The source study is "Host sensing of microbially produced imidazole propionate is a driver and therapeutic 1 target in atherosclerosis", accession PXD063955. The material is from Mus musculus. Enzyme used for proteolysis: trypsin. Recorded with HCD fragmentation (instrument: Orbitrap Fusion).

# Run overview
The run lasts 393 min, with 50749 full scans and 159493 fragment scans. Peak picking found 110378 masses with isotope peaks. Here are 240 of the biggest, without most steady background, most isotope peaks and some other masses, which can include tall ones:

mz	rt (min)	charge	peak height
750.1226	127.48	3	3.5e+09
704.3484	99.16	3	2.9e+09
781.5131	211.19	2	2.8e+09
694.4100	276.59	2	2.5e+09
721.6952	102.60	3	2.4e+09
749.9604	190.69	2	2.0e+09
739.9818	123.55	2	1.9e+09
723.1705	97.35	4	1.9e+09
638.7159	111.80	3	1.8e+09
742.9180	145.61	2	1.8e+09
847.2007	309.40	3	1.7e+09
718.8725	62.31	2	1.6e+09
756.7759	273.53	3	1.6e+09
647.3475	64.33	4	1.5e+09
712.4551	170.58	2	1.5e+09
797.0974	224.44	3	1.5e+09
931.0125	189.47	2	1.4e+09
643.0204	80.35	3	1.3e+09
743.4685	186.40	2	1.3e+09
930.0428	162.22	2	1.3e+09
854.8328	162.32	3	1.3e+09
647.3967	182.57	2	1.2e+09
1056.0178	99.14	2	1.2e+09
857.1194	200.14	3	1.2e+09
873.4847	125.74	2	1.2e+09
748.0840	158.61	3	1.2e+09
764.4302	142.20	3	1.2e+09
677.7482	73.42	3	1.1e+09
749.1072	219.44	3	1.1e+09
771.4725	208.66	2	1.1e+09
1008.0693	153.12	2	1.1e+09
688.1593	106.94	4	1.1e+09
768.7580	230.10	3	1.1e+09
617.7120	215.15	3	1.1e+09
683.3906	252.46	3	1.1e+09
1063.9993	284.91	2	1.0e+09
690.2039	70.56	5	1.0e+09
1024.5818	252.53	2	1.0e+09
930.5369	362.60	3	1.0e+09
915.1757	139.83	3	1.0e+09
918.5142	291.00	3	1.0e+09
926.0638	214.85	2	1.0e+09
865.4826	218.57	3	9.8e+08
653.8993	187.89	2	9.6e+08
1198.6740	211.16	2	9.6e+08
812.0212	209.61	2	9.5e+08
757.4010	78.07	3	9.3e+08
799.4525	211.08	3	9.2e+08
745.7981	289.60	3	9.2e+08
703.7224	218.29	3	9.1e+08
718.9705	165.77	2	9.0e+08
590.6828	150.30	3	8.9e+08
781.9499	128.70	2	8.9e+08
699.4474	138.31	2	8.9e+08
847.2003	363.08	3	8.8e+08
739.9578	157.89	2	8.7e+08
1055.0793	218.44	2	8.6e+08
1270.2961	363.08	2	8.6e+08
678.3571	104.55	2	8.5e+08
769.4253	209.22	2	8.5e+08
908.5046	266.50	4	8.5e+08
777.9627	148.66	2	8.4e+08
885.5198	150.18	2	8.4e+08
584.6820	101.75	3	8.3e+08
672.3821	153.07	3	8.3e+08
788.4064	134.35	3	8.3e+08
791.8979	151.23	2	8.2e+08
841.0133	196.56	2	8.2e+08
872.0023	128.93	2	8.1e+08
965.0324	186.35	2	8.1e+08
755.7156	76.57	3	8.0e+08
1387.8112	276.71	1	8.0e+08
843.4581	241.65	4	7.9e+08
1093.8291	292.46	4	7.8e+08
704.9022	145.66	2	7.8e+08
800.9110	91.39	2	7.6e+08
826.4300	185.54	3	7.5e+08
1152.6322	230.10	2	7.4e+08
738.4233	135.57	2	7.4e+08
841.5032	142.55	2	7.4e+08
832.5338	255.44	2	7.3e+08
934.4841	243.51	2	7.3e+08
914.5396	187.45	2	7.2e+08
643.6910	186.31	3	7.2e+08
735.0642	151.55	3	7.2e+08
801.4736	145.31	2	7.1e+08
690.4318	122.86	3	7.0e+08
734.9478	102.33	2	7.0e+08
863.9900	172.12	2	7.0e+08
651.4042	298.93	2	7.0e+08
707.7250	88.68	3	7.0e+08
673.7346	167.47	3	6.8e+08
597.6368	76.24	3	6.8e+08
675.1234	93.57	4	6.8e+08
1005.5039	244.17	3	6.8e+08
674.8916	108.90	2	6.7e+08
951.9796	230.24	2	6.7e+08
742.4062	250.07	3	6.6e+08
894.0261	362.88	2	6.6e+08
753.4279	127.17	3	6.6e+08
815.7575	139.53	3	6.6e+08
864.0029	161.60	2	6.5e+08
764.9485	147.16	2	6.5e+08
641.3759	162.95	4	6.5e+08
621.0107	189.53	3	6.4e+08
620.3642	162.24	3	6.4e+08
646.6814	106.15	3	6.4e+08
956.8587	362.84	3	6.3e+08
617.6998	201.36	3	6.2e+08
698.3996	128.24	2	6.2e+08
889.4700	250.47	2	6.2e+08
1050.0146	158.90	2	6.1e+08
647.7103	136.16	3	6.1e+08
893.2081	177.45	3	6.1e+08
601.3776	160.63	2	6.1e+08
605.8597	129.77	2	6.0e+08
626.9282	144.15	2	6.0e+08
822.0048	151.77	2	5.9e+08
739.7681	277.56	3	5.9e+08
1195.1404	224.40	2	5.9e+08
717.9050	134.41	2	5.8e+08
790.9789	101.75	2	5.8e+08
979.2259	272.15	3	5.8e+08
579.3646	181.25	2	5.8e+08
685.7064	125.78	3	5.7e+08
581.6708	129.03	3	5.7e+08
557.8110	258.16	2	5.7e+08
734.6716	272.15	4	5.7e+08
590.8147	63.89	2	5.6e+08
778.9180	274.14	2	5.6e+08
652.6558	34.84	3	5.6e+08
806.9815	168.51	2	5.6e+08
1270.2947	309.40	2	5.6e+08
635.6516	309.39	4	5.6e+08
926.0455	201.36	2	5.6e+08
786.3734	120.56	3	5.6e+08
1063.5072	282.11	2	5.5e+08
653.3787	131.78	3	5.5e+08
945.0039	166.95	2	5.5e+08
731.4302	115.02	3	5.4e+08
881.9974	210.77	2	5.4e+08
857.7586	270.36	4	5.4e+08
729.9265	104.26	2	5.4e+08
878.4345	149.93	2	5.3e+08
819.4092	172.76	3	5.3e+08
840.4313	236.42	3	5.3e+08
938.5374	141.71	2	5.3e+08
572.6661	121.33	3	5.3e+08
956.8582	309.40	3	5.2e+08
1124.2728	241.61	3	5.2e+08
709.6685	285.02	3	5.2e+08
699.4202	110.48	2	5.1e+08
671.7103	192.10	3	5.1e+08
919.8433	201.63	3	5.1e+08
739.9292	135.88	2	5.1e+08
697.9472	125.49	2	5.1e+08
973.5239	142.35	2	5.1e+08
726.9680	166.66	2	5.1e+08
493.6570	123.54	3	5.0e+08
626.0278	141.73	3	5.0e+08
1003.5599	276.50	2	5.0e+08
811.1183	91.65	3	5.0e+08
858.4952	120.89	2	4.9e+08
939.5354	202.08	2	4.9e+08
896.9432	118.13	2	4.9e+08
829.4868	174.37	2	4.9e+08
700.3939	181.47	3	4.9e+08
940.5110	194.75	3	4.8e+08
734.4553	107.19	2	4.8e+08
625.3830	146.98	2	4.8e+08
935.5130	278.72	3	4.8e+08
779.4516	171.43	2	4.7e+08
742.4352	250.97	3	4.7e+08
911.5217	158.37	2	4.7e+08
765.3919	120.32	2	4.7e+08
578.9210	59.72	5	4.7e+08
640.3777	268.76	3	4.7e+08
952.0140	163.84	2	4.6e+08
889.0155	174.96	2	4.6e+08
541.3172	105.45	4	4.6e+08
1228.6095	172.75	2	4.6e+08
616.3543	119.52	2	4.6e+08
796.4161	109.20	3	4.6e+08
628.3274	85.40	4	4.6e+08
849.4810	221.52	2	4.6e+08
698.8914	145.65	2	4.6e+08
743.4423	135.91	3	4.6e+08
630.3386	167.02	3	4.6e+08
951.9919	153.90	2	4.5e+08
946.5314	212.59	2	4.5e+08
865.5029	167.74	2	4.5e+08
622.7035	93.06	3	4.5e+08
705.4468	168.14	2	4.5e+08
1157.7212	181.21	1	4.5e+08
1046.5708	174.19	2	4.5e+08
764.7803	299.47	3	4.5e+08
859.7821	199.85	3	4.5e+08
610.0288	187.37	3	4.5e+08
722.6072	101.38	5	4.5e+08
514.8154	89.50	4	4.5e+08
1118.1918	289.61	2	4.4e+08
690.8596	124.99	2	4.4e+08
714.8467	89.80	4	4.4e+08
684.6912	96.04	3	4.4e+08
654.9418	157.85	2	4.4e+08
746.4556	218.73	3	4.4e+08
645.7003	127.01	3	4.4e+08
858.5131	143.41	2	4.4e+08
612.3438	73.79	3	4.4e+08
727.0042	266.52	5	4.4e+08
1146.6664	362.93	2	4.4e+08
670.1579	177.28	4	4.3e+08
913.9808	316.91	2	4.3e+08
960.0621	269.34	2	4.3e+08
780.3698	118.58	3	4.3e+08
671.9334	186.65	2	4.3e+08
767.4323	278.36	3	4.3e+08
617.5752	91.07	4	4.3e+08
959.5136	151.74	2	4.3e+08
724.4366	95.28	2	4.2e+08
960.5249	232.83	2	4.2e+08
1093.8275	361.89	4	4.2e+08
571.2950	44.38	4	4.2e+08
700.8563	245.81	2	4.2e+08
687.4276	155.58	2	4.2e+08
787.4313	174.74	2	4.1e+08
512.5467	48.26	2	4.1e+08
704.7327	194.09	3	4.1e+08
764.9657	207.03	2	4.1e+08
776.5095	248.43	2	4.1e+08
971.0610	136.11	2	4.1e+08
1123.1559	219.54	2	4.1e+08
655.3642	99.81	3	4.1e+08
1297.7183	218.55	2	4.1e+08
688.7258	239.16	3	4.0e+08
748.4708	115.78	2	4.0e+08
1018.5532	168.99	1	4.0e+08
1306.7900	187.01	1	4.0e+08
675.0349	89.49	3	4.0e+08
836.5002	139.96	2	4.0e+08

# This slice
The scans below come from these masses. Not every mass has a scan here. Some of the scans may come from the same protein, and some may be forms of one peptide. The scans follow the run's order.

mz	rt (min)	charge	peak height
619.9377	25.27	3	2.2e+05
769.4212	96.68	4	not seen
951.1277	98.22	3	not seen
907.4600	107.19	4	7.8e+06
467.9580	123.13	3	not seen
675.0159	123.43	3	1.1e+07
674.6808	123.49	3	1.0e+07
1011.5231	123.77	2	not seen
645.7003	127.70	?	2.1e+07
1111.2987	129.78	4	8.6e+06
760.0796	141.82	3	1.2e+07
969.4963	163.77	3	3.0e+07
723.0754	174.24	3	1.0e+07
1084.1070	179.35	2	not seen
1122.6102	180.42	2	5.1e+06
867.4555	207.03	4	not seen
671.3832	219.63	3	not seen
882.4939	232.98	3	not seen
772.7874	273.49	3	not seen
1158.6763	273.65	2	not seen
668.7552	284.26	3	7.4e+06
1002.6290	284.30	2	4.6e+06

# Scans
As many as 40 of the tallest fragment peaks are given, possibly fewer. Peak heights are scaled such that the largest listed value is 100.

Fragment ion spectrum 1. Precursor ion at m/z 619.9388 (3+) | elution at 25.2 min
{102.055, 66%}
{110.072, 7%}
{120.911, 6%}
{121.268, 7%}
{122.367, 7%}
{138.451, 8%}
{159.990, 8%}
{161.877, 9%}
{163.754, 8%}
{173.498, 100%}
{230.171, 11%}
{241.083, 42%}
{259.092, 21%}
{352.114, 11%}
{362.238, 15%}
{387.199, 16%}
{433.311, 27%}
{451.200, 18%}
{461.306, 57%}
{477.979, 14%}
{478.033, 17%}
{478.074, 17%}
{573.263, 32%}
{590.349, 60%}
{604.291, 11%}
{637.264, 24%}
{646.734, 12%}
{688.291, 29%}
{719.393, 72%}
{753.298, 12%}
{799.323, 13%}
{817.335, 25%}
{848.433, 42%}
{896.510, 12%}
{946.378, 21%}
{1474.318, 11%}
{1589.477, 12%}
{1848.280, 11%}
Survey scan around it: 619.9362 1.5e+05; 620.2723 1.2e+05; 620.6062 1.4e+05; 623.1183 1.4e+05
Assignments: 451.200 [y3], 637.264 [y5], 362.238 [b1], 461.306 [b2], 590.349 [b3], 719.393 [b4], 848.433 [b5], 387.199 [y3-CH4SO], 573.263 [y5-CH4SO], 688.291 [y6-CH4SO], 817.335 [y7-CH4SO], 946.378 [y8-CH4SO], 433.311 [a2], 102.055 [Imm-E]
Plausible peptides: {"(tmtpro)-GVEEEEEDGEM(ox)RE": 0.99}
Source protein: Small nuclear ribonucleoprotein F (Snrpf, P62307)

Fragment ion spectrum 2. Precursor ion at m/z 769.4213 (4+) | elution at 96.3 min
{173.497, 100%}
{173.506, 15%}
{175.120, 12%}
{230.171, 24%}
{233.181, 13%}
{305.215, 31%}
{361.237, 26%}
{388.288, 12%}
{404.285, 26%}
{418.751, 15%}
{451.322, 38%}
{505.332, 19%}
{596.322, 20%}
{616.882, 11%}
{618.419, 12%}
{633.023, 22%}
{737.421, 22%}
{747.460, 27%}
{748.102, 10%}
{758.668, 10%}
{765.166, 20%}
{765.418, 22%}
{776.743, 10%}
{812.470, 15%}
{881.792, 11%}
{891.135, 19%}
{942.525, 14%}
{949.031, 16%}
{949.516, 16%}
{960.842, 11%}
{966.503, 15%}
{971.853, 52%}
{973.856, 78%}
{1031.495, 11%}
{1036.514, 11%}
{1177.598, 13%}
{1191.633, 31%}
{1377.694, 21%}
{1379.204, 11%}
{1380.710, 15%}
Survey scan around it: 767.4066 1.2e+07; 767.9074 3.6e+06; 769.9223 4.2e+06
Assignments: 451.322 [y1], 361.237 [y3++], 418.751 [y4++], 1191.633 [y7], 596.322 [y7++], 812.470 [y8++], 949.031 [y10++], 633.023 [y10+++], 776.743 [y14+++], 891.135 [y17+++], 404.285 [b1], 505.332 [b2], 618.419 [b3], 747.460 [b4], 942.525 [b11++], 1177.598 [b15++], 765.166 [p-NH3++++], 305.215 [tag ion], 765.418 [p-NH3++++ isotope]
Plausible peptides: {"(tmtpro)-VTLETNTDC(cam)LK(tmtpro)PEEDRNK(tmtpro)": 0.99}
Source protein: STE20-like serine/threonine-protein kinase (Slk, O54988)

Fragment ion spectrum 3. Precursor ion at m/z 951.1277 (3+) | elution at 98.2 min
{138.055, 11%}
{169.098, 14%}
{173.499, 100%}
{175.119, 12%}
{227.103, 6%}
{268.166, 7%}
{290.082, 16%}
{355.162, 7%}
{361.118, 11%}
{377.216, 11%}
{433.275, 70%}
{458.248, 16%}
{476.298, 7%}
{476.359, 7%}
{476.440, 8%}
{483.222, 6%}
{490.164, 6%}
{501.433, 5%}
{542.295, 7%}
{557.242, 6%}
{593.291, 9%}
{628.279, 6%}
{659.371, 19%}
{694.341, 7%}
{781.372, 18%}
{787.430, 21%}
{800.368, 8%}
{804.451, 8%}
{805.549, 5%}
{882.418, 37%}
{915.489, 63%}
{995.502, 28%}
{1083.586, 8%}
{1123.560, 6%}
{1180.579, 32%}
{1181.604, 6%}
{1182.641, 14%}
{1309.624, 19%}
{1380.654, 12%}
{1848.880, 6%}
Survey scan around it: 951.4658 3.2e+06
Assignments: 175.119 [y1], 377.216 [y3], 593.291 [y5], 694.341 [y6], 781.372 [y7], 882.418 [y8], 995.502 [y9], 1123.560 [y10], 1180.579 [y11], 1309.624 [y12], 1380.654 [y13], 433.275 [b1], 659.371 [b3], 787.430 [b4], 915.489 [b5], 1083.586 [b7], 1182.641 [b8], 169.098 [PA internal], 227.103 [PE internal], 268.166 [PAV internal], 290.082 [C(cam)E internal], 355.162 [PEQ internal], 361.118 [C(cam)EA internal], 483.222 [PEQQ internal], 490.164 [C(cam)EAE internal], 557.242 [PAVC(cam)E internal], 628.279 [PAVC(cam)EA internal]
Plausible peptides: {"(tmtpro)-QPEQQPAVC(cam)EAEGQLTSTSETTR": 0.99}
Source protein: STE20-like serine/threonine-protein kinase (Slk, O54988)

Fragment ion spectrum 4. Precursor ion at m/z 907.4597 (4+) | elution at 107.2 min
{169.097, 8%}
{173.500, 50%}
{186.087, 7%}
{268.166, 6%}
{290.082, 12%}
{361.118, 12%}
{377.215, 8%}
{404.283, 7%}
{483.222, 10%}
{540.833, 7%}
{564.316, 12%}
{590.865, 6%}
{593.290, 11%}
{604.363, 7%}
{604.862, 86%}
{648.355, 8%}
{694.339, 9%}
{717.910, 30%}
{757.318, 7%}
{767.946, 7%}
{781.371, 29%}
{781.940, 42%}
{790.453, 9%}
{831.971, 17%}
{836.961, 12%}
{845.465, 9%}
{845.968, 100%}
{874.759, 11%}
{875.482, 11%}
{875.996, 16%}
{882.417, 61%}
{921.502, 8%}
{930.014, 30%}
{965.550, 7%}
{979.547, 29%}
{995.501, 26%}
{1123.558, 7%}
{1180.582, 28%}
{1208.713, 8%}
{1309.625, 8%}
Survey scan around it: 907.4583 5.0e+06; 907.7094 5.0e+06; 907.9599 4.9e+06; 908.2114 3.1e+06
Relative to scan 3, this peptide measures about 775.45 Da heavier. Recurring here: that scan's y5, y6, y7, y8, y9, y10, y11 and y12. Shifted by that mass: scan 3's b1 to 1208.713 (b5 here).
Assignments: 377.215 [y3], 593.290 [y5], 694.339 [y6], 781.371 [y7], 882.417 [y8], 995.501 [y9], 1123.558 [y10], 1180.582 [y11], 1309.625 [y12], 404.283 [b1], 648.355 [b3], 540.833 [b4++], 1208.713 [b5], 604.862 [b5++], 717.910 [b7++], 781.940 [b8++], 845.968 [b9++], 930.014 [b11++], 979.547 [b12++], 836.961 [b9-H2O++], 921.502 [b11-NH3++], 169.097 [PA internal], 186.087 [GQ internal], 268.166 [PAV internal], 290.082 [C(cam)E internal], 361.118 [C(cam)EA internal], 483.222 [QPEQ internal]
Plausible peptides: {"(tmtpro)-VEDK(tmtpro)QPEQQPAVC(cam)EAEGQLTSTSETTR": 0.99}
Source protein: STE20-like serine/threonine-protein kinase (Slk, O54988)

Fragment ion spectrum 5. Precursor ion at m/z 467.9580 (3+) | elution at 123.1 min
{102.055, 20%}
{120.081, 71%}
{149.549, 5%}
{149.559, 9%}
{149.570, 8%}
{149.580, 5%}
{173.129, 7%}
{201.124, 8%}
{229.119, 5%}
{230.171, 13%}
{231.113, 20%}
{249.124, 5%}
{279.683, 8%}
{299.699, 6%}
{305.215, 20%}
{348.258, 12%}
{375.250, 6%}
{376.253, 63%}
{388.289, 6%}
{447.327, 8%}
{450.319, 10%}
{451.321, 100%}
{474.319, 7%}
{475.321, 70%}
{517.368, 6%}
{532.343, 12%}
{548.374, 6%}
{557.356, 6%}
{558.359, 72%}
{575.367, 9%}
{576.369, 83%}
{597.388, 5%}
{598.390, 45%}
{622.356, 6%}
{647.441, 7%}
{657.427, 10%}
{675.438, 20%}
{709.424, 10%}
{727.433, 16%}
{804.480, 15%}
Assignments: 451.321 [y1], 598.390 [y2], 299.699 [y2++], 727.433 [y3], 376.253 [b1], 475.321 [b2], 576.369 [b3], 675.438 [b4], 804.480 [b5], 709.424 [y3-H2O], 558.359 [b3-H2O], 657.427 [b4-H2O], 348.258 [a1], 447.327 [a2], 548.374 [a3], 647.441 [a4], 173.129 [VT-CO internal], 201.124 [VT internal], 229.119 [VE internal], 102.055 [Imm-E], 120.081 [Imm-F], 305.215 [tag ion]
Plausible peptides: {"(tmtpro)-AVTVEFK(tmtpro)": 0.99}
Source protein: SEC24 homolog D, COPII coat complex component (Sec24d, Q6NXL1)

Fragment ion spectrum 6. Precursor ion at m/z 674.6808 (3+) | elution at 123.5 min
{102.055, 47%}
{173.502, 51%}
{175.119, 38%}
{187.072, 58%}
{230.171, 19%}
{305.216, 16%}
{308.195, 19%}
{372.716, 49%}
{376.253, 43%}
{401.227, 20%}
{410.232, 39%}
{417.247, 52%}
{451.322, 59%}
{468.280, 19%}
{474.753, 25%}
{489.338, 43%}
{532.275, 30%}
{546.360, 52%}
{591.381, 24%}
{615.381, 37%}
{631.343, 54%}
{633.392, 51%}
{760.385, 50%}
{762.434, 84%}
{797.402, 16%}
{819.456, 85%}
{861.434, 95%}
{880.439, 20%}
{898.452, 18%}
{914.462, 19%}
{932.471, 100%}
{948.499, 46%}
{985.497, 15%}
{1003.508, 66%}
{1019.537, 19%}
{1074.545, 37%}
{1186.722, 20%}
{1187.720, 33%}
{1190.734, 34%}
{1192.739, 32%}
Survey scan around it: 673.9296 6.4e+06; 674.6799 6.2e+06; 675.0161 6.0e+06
Assignments: 175.119 [y1], 417.247 [y3], 532.275 [y4], 631.343 [y5], 760.385 [y6], 861.434 [y7], 932.471 [y8], 1003.508 [y9], 1074.545 [y10], 376.253 [b1], 489.338 [b2], 546.360 [b3], 633.392 [b4], 762.434 [b5], 819.456 [b6], 948.499 [b7], 1019.537 [b8], 914.462 [y8-H2O], 985.497 [y9-H2O], 615.381 [b4-H2O], 187.072 [EG internal], 102.055 [Imm-E], 305.216 [tag ion]
Plausible peptides: {"(tmtpro)-ALGSEGEAAATEVDLER": 0.99}
Source protein: STE20-like serine/threonine-protein kinase (Slk, O54988)

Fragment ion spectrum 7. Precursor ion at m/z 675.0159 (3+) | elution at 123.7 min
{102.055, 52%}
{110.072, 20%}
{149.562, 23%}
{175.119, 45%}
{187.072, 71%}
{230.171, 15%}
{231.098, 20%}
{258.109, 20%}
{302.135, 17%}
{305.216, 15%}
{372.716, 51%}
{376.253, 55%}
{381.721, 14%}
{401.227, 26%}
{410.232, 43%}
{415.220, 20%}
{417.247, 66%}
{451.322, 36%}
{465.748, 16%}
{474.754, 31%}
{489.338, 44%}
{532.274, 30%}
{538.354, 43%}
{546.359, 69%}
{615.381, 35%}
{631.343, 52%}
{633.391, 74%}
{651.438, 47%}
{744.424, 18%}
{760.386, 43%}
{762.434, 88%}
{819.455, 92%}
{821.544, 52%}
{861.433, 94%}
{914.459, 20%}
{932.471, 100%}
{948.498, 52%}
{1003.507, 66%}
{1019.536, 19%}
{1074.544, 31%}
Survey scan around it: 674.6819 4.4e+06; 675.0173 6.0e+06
Assignments: 175.119 [y1], 417.247 [y3], 532.274 [y4], 631.343 [y5], 760.386 [y6], 861.433 [y7], 932.471 [y8], 1003.507 [y9], 1074.544 [y10], 376.253 [b1], 489.338 [b2], 546.359 [b3], 633.391 [b4], 762.434 [b5], 819.455 [b6], 948.498 [b7], 1019.536 [b8], 914.459 [y8-H2O], 615.381 [b4-H2O], 744.424 [b5-H2O], 187.072 [EG internal], 231.098 [TE internal], 258.109 [GEA internal], 302.135 [ATE internal], 102.055 [Imm-E], 305.216 [tag ion]
Plausible peptides: {"(tmtpro)-ALGSEGEAAATEVDLER with an M+1 precursor": 0.99}
Source protein: STE20-like serine/threonine-protein kinase (Slk, O54988)

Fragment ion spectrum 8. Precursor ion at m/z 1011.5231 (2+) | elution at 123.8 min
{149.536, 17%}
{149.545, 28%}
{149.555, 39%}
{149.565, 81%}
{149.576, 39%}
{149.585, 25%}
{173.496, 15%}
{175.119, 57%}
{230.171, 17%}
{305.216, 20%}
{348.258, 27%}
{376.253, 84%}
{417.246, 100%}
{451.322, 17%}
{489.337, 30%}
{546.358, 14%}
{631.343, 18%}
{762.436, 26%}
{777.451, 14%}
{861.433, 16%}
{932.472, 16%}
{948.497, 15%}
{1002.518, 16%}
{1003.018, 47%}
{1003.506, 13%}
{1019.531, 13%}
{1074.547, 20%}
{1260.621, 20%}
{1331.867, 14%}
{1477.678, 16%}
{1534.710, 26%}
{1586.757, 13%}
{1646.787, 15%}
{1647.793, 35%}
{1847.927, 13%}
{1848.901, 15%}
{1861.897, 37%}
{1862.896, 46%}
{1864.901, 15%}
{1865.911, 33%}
Same neutral mass as scan 6, in a different charge state and at about the same time. Recurring here: that scan's b8, y1, y3, y5, y7, y8, y9 and y10.
Assignments: 175.119 [y1], 417.246 [y3], 631.343 [y5], 861.433 [y7], 932.472 [y8], 1003.506 [y9], 1074.547 [y10], 1260.621 [y12], 1646.787 [y16], 376.253 [b1], 489.337 [b2], 546.358 [b3], 762.436 [b5], 948.497 [b7], 1019.531 [b8], 1847.927 [b16], 348.258 [a1], 1002.518 [p-H2O++], 305.216 [tag ion]
Plausible peptides: {"(tmtpro)-ALGSEGEAAATEVDLER": 0.99}
Source protein: STE20-like serine/threonine-protein kinase (Slk, O54988)

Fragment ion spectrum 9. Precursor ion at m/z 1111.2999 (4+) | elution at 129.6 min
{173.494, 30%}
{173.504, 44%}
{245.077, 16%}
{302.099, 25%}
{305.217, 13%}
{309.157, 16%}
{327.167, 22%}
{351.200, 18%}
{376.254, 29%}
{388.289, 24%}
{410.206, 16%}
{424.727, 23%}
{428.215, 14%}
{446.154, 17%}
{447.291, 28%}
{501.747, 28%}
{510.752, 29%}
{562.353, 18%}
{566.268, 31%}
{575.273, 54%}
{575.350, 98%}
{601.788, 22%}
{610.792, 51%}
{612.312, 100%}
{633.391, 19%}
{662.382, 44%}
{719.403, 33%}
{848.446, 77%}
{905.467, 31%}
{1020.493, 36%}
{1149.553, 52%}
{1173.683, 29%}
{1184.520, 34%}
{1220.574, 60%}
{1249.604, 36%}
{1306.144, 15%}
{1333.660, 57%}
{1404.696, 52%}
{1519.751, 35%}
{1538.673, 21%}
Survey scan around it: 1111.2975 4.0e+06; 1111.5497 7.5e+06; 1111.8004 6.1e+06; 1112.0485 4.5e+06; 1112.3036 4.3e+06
Assignments: 612.312 [y6], 1184.520 [y12], 1538.673 [y16], 1249.604 [y22++], 1306.144 [y23++], 1519.751 [y27++], 376.254 [b1], 447.291 [b2], 575.350 [b3], 662.382 [b4], 719.403 [b5], 848.446 [b6], 905.467 [b7], 1020.493 [b8], 1220.574 [b10], 1333.660 [b11], 1404.696 [b12], 245.077 [DE internal], 302.099 [EGD internal], 309.157 [PPGG internal], 327.167 [PTQ internal], 428.215 [PTQT internal], 562.353 [EK(tmtpro) internal], 633.391 [AEK(tmtpro) internal], 305.217 [tag ion]
Plausible peptides: {"(tmtpro)-AAQSGEGDEALAPTQTLAEK(tmtpro)PTEGPEAGGAEEEPPGGER": 0.90}
Source protein: STE20-like serine/threonine-protein kinase (Slk, O54988)

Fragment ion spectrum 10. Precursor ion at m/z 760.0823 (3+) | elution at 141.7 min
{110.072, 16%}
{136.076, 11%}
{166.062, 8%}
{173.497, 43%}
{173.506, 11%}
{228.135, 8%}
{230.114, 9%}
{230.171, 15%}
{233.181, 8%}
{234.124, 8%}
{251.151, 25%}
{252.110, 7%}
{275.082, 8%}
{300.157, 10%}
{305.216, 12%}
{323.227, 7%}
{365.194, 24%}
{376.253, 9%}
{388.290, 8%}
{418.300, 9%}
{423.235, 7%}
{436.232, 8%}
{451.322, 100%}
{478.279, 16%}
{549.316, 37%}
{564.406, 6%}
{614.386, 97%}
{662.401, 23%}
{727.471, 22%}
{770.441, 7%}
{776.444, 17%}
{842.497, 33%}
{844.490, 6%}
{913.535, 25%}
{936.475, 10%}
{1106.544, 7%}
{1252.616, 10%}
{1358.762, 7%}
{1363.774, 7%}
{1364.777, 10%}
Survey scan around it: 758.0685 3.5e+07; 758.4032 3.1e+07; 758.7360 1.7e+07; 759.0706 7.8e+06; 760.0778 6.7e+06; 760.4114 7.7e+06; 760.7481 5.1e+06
Assignments: 451.322 [y1], 614.386 [y2], 727.471 [y3], 842.497 [y4], 913.535 [y5], 251.151 [b2], 365.194 [b3], 478.279 [b4], 549.316 [b5], 662.401 [b6], 776.444 [b7], 936.475 [b8], 1252.616 [b11], 1106.544 [b10-H2O], 228.135 [NL internal], 230.114 [TQ internal], 252.110 [HN internal], 275.082 [NC(cam) internal], 300.157 [LAD internal], 436.232 [HNLA internal], 110.072 [Imm-H], 136.076 [Imm-Y], 305.216 [tag ion]
Plausible peptides: {"IHNLALNC(cam)STQLADLYK(tmtpro)": 0.90}
Source protein: SEC24 homolog D, COPII coat complex component (Sec24d, Q6NXL1)

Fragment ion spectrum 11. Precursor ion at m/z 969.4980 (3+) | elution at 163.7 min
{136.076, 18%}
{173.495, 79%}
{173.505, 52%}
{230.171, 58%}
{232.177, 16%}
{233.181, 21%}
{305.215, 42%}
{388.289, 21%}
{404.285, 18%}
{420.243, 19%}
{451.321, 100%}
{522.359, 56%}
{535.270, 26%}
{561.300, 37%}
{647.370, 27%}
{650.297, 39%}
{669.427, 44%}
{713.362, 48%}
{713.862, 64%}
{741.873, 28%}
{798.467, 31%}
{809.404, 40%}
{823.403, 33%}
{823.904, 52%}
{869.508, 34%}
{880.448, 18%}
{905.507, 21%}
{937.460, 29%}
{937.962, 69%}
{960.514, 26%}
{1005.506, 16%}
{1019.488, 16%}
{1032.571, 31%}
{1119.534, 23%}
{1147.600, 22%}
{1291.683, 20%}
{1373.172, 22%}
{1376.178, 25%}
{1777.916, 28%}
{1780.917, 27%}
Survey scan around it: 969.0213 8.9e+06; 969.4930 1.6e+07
Assignments: 451.321 [y1], 869.508 [y5], 1032.571 [y6], 1147.600 [y7], 823.403 [y11++], 823.904 [b10++], 880.448 [b11++], 937.962 [b12++], 1019.488 [b13++], 136.076 [Imm-Y]
Plausible peptides: {"(tmtpro)-QVYRLC(cam)HPC(cam)QIDYDFVGK(tmtpro)": 0.55, "other": 0.45}
Source protein: Carbohydrate sulfotransferase 12 (Chst12, Q99LL3), if the peptide is right

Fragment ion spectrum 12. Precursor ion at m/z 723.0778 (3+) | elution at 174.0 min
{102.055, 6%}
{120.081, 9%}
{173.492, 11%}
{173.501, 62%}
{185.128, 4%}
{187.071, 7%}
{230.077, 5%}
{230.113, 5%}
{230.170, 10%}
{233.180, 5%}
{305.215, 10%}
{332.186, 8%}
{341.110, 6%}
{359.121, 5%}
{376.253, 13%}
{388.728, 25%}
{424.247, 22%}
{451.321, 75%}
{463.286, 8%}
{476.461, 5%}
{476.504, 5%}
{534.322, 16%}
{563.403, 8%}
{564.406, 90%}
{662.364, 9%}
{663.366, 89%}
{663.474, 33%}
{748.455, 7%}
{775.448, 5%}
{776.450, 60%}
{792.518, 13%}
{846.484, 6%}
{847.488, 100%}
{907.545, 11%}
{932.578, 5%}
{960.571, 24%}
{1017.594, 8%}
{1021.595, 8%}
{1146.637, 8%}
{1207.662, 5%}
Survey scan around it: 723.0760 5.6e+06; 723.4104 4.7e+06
Assignments: 451.321 [y1], 564.406 [y2], 663.474 [y3], 792.518 [y4], 376.253 [b1], 463.286 [b2], 534.322 [b3], 663.366 [b4], 776.450 [b5], 847.488 [b6], 960.571 [b7], 1017.594 [b8], 1146.637 [b9], 748.455 [a5], 932.578 [a7], 185.128 [LA internal], 187.071 [GE internal], 102.055 [Imm-E], 305.215 [tag ion]
Plausible peptides: {"(tmtpro)-ASAELALGENNEVLK(tmtpro) with an M+1 precursor": 0.90}
Source protein: Aspartate aminotransferase, mitochondrial (Got2, P05202)

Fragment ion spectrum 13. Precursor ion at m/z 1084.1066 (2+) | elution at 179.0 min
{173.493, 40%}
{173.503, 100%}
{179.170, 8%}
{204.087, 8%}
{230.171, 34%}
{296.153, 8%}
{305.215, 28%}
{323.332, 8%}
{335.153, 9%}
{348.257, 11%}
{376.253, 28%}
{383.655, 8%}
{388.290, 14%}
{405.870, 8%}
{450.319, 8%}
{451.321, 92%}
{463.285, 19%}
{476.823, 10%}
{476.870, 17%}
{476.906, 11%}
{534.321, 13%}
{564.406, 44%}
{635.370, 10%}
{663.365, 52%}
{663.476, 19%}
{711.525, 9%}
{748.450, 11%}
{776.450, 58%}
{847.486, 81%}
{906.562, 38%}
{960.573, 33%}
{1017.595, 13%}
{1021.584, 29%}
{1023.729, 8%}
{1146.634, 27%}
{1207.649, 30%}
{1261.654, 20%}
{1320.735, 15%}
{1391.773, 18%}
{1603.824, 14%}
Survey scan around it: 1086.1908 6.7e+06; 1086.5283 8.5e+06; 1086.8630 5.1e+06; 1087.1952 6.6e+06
Assignments: 451.321 [y1], 1207.649 [y7], 1320.735 [y8], 1391.773 [y9], 534.321 [b2], 776.450 [b4], 847.486 [b5], 960.573 [b6], 663.365 [y3-NH3], 748.450 [a4], 305.215 [tag ion]
Plausible peptides: {"(tmtpro)-QTLEALNYLHDNK(tmtpro)": 0.85, "other": 0.15}
Source protein: STE20-like serine/threonine-protein kinase (Slk, O54988)

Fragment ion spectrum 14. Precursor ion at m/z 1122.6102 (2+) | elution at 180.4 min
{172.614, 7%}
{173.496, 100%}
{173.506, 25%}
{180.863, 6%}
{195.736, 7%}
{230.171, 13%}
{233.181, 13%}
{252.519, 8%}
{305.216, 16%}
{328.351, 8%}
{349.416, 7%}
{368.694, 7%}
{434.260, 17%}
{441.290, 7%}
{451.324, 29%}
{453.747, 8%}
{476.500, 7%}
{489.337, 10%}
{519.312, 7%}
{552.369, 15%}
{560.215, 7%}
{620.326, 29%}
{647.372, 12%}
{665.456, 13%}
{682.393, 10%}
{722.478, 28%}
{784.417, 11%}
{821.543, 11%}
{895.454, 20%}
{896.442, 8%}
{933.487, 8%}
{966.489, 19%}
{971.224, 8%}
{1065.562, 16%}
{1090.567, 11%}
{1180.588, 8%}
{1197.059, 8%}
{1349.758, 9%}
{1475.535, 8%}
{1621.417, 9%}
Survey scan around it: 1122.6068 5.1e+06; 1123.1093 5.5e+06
Assignments: 451.324 [y1], 552.369 [y2], 665.456 [y3], 722.478 [y4], 821.543 [y5], 1349.758 [y10], 434.260 [b1], 620.326 [b3], 895.454 [b5], 966.489 [b6], 1065.562 [b7], 1180.588 [b8], 305.216 [tag ion]
Plausible peptides: {"(tmtpro)-EADFQAVDNEVGLTK(tmtpro)": 0.90}
Source protein: STE20-like serine/threonine-protein kinase (Slk, O54988)

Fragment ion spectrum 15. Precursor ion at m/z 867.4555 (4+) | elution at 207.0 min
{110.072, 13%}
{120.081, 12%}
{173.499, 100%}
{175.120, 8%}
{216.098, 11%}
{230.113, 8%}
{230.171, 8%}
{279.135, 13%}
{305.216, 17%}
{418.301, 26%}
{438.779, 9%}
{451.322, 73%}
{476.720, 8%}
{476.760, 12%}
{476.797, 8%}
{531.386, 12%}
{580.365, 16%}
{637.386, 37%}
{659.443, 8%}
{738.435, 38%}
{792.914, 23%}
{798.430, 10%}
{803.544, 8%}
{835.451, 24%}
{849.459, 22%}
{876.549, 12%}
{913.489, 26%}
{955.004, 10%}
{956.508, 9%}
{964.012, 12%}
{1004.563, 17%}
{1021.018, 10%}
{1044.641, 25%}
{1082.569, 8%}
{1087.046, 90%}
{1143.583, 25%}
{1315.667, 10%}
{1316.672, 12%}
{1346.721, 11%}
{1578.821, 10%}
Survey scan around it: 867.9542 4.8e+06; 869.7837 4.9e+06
Assignments: 451.322 [y1], 580.365 [y2], 637.386 [y3], 738.435 [y4], 1082.569 [y7], 418.301 [b1], 531.386 [b2], 659.443 [b3], 1004.563 [b6], 1346.721 [b9], 792.914 [b11++], 849.459 [b12++], 913.489 [b13++], 964.012 [b14++], 1087.046 [b16++], 1143.583 [b17++], 955.004 [b14-H2O++], 1021.018 [b15-NH3++], 216.098 [QS internal], 230.113 [QT internal], 110.072 [Imm-H], 305.216 [tag ion]
Plausible peptides: {"(tmtpro)-LIQSEEINDTHIQTMDLVSQETGEK(tmtpro)": 0.99}
Source protein: STE20-like serine/threonine-protein kinase (Slk, O54988)

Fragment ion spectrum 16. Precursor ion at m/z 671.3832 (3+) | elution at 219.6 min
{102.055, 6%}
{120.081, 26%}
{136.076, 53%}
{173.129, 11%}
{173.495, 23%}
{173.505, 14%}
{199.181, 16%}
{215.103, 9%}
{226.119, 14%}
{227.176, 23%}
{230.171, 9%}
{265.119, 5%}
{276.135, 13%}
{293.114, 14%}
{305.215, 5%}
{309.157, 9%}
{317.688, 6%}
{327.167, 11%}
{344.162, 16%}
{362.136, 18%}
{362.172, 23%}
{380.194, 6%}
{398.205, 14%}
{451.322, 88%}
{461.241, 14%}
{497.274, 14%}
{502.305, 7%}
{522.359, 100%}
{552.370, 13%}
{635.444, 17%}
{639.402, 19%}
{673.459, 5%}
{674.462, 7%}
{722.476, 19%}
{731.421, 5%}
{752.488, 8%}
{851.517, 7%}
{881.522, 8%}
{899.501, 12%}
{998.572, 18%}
Assignments: 451.322 [y1], 522.359 [y2], 635.444 [y3], 722.476 [y4], 851.517 [y5], 227.176 [b2], 502.305 [b4], 899.501 [b8], 998.572 [b9], 199.181 [a2], 226.119 [QP internal], 265.119 [YE-CO internal], 276.135 [FQ internal], 293.114 [YE internal], 309.157 [PQT-H2O internal], 327.167 [PQT internal], 398.205 [PQTA internal], 497.274 [PQTAV internal], 102.055 [Imm-E], 120.081 [Imm-F], 136.076 [Imm-Y], 305.215 [tag ion]
Plausible peptides: {"ILFQPQTAVYESLAK(tmtpro)": 0.99}
Source protein: SEC24 homolog D, COPII coat complex component (Sec24d, Q6NXL1)

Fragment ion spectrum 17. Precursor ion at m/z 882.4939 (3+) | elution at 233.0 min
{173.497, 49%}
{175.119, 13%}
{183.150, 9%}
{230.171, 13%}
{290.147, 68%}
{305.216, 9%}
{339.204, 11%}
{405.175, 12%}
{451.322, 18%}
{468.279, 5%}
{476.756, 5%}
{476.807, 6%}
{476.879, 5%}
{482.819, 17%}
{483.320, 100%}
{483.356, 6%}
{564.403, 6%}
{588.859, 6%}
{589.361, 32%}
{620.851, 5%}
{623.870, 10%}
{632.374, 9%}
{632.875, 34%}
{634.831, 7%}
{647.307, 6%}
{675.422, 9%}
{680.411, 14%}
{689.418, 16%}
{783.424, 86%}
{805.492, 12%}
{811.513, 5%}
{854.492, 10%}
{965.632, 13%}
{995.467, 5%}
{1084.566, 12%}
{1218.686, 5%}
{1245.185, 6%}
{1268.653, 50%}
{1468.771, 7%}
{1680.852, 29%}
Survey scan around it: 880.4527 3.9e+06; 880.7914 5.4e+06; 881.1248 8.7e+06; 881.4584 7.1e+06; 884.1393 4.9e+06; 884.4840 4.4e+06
Assignments: 175.119 [y1], 290.147 [y2], 405.175 [y3], 647.307 [y5], 1084.566 [y9], 1268.653 [y11], 634.831 [y11++], 1468.771 [y13], 1680.852 [y15], 965.632 [b3], 483.320 [b3++], 589.361 [b5++], 632.875 [b6++], 689.418 [b7++], 623.870 [b6-H2O++], 680.411 [b7-H2O++], 339.204 [PIQ internal], 305.216 [tag ion]
Plausible peptides: {"(tmtpro)-K(tmtpro)LDPDSIPSPIQVIEN(deam)DR": 0.99}
Source protein: SEC24 homolog D, COPII coat complex component (Sec24d, Q6NXL1)

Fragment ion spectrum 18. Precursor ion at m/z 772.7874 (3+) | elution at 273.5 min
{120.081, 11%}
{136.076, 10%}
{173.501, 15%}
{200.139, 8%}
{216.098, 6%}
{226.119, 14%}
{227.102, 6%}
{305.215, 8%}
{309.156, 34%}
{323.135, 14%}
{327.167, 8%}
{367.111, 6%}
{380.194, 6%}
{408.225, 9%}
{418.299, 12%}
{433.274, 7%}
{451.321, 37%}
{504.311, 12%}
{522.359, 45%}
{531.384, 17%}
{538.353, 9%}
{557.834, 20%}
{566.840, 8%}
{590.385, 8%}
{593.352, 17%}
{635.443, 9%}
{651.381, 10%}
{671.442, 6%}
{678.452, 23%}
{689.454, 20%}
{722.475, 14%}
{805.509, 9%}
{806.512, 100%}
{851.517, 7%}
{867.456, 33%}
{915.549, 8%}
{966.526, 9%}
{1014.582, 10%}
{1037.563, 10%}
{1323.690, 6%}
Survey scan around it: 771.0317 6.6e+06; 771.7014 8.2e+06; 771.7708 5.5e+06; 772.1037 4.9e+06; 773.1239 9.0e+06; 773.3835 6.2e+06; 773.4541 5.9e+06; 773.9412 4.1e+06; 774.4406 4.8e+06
Against scan 16, this peptide measures about 304.21 Da heavier. Recurring here: that scan's y1, y2, y3, y4 and y5. Shifted by that mass: that scan's b2 to 531.384, b4 to 806.512.
Assignments: 451.321 [y1], 522.359 [y2], 635.443 [y3], 722.475 [y4], 851.517 [y5], 1014.582 [y6], 418.299 [b1], 531.384 [b2], 678.452 [b3], 806.512 [b4], 226.119 [QP internal], 309.156 [PQT-H2O internal], 327.167 [PQT internal], 120.081 [Imm-F], 136.076 [Imm-Y], 305.215 [tag ion]
Plausible peptides: {"(tmtpro)-ILFQPQTAVYESLAK(tmtpro)": 0.99}
Source protein: SEC24 homolog D, COPII coat complex component (Sec24d, Q6NXL1)

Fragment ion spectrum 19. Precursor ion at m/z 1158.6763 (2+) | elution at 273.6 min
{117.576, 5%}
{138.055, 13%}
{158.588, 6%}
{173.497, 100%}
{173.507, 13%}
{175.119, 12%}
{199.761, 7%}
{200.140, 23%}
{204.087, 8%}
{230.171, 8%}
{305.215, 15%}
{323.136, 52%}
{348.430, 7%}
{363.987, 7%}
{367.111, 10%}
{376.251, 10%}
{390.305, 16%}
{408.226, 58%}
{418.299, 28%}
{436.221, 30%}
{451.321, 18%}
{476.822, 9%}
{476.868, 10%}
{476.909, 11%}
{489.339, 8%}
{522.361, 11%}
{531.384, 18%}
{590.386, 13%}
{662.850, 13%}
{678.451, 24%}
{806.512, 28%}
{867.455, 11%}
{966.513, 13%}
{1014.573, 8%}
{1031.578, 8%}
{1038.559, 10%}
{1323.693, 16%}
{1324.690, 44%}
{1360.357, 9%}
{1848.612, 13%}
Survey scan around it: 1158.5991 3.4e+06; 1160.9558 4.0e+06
The same neutral mass as scan 18, at another charge and at about the same time. Shared peaks include scan 18's b1, b2, b3, b4, y1, y2 and y6.
Assignments: 451.321 [y1], 522.361 [y2], 1014.573 [y6], 418.299 [b1], 531.384 [b2], 678.451 [b3], 806.512 [b4], 390.305 [a1], 305.215 [tag ion]
Plausible peptides: {"(tmtpro)-ILFQPQTAVYESLAK(tmtpro)": 0.99}
Source protein: SEC24 homolog D, COPII coat complex component (Sec24d, Q6NXL1)

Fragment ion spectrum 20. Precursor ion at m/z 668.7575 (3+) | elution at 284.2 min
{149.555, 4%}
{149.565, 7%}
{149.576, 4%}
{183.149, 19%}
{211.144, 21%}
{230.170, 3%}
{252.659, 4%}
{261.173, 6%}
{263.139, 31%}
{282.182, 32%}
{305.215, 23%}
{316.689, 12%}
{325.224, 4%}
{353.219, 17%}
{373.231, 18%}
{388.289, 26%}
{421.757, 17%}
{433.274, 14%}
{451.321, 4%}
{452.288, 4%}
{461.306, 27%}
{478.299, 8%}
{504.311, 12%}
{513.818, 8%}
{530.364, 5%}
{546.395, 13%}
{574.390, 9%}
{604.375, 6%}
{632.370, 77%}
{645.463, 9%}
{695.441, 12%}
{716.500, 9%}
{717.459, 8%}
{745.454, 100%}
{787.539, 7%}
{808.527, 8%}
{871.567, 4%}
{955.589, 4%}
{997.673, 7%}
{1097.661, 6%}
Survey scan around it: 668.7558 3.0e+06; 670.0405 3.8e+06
Assignments: 263.139 [y2], 695.441 [y3], 808.527 [y4], 433.274 [b1], 504.311 [b2], 632.370 [b3], 745.454 [b4], 955.589 [b6], 1097.661 [b8], 871.567 [b11++], 604.375 [a3], 717.459 [a4], 183.149 [IP-CO internal], 211.144 [IP internal], 282.182 [PLA internal], 353.219 [PLAA internal], 452.288 [QIPL internal], 530.364 [K(tmtpro)P internal], 546.395 [IK(tmtpro) internal], 645.463 [VIK(tmtpro) internal], 716.500 [AVIK(tmtpro) internal], 305.215 [tag ion]
Plausible peptides: {"(tmtpro)-QAQIPLAAVIK(tmtpro)PF": 0.99}
Source protein: SEC24 homolog D, COPII coat complex component (Sec24d, Q6NXL1)

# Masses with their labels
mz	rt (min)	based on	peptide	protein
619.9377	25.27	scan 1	(tmtpro)-GVEEEEEDGEM(ox)RE	Snrpf
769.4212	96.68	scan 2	(tmtpro)-VTLETNTDC(cam)LK(tmtpro)PEEDRNK(tmtpro)	Slk
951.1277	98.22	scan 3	(tmtpro)-QPEQQPAVC(cam)EAEGQLTSTSETTR	Slk
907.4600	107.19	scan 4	(tmtpro)-VEDK(tmtpro)QPEQQPAVC(cam)EAEGQLTSTSETTR	Slk
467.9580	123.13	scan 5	(tmtpro)-AVTVEFK(tmtpro)	Sec24d
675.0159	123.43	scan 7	(tmtpro)-ALGSEGEAAATEVDLER with an M+1 precursor	Slk
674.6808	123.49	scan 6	(tmtpro)-ALGSEGEAAATEVDLER	Slk
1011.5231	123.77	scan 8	(tmtpro)-ALGSEGEAAATEVDLER	Slk
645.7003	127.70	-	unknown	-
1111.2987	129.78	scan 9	(tmtpro)-AAQSGEGDEALAPTQTLAEK(tmtpro)PTEGPEAGGAEEEPPGGER	Slk
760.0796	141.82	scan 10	IHNLALNC(cam)STQLADLYK(tmtpro)	Sec24d
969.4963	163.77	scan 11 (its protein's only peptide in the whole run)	(tmtpro)-QVYRLC(cam)HPC(cam)QIDYDFVGK(tmtpro) (uncertain)	Chst12, if the peptide is right (rests on one peptide)
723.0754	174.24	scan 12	(tmtpro)-ASAELALGENNEVLK(tmtpro) with an M+1 precursor	Got2
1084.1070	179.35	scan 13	(tmtpro)-QTLEALNYLHDNK(tmtpro)	Slk
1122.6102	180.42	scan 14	(tmtpro)-EADFQAVDNEVGLTK(tmtpro)	Slk
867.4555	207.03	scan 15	(tmtpro)-LIQSEEINDTHIQTMDLVSQETGEK(tmtpro)	Slk
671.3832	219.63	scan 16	ILFQPQTAVYESLAK(tmtpro)	Sec24d
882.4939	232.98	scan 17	(tmtpro)-K(tmtpro)LDPDSIPSPIQVIEN(deam)DR	Sec24d
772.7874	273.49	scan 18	(tmtpro)-ILFQPQTAVYESLAK(tmtpro)	Sec24d
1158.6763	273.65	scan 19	(tmtpro)-ILFQPQTAVYESLAK(tmtpro)	Sec24d
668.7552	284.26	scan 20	(tmtpro)-QAQIPLAAVIK(tmtpro)PF	Sec24d
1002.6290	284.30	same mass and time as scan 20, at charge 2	(tmtpro)-QAQIPLAAVIK(tmtpro)PF	Sec24d

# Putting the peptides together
- Scans 2, 3, 4, 6, 7, 8, 9, 13, 14 and 15: 8 peptides of STE20-like serine/threonine-protein kinase (Slk, O54988). These scans cover residues 138-150, 454-471, 481-520, 563-628 and 663-679 of its 1233 residues.
- Scans 5, 10, 16, 17, 18, 19 and 20: 5 peptides of SEC24 homolog D, COPII coat complex component (Sec24d, Q6NXL1). These scans cover residues 258-275, 328-340, 609-623, 726-732 and 762-778 of its 1032 residues.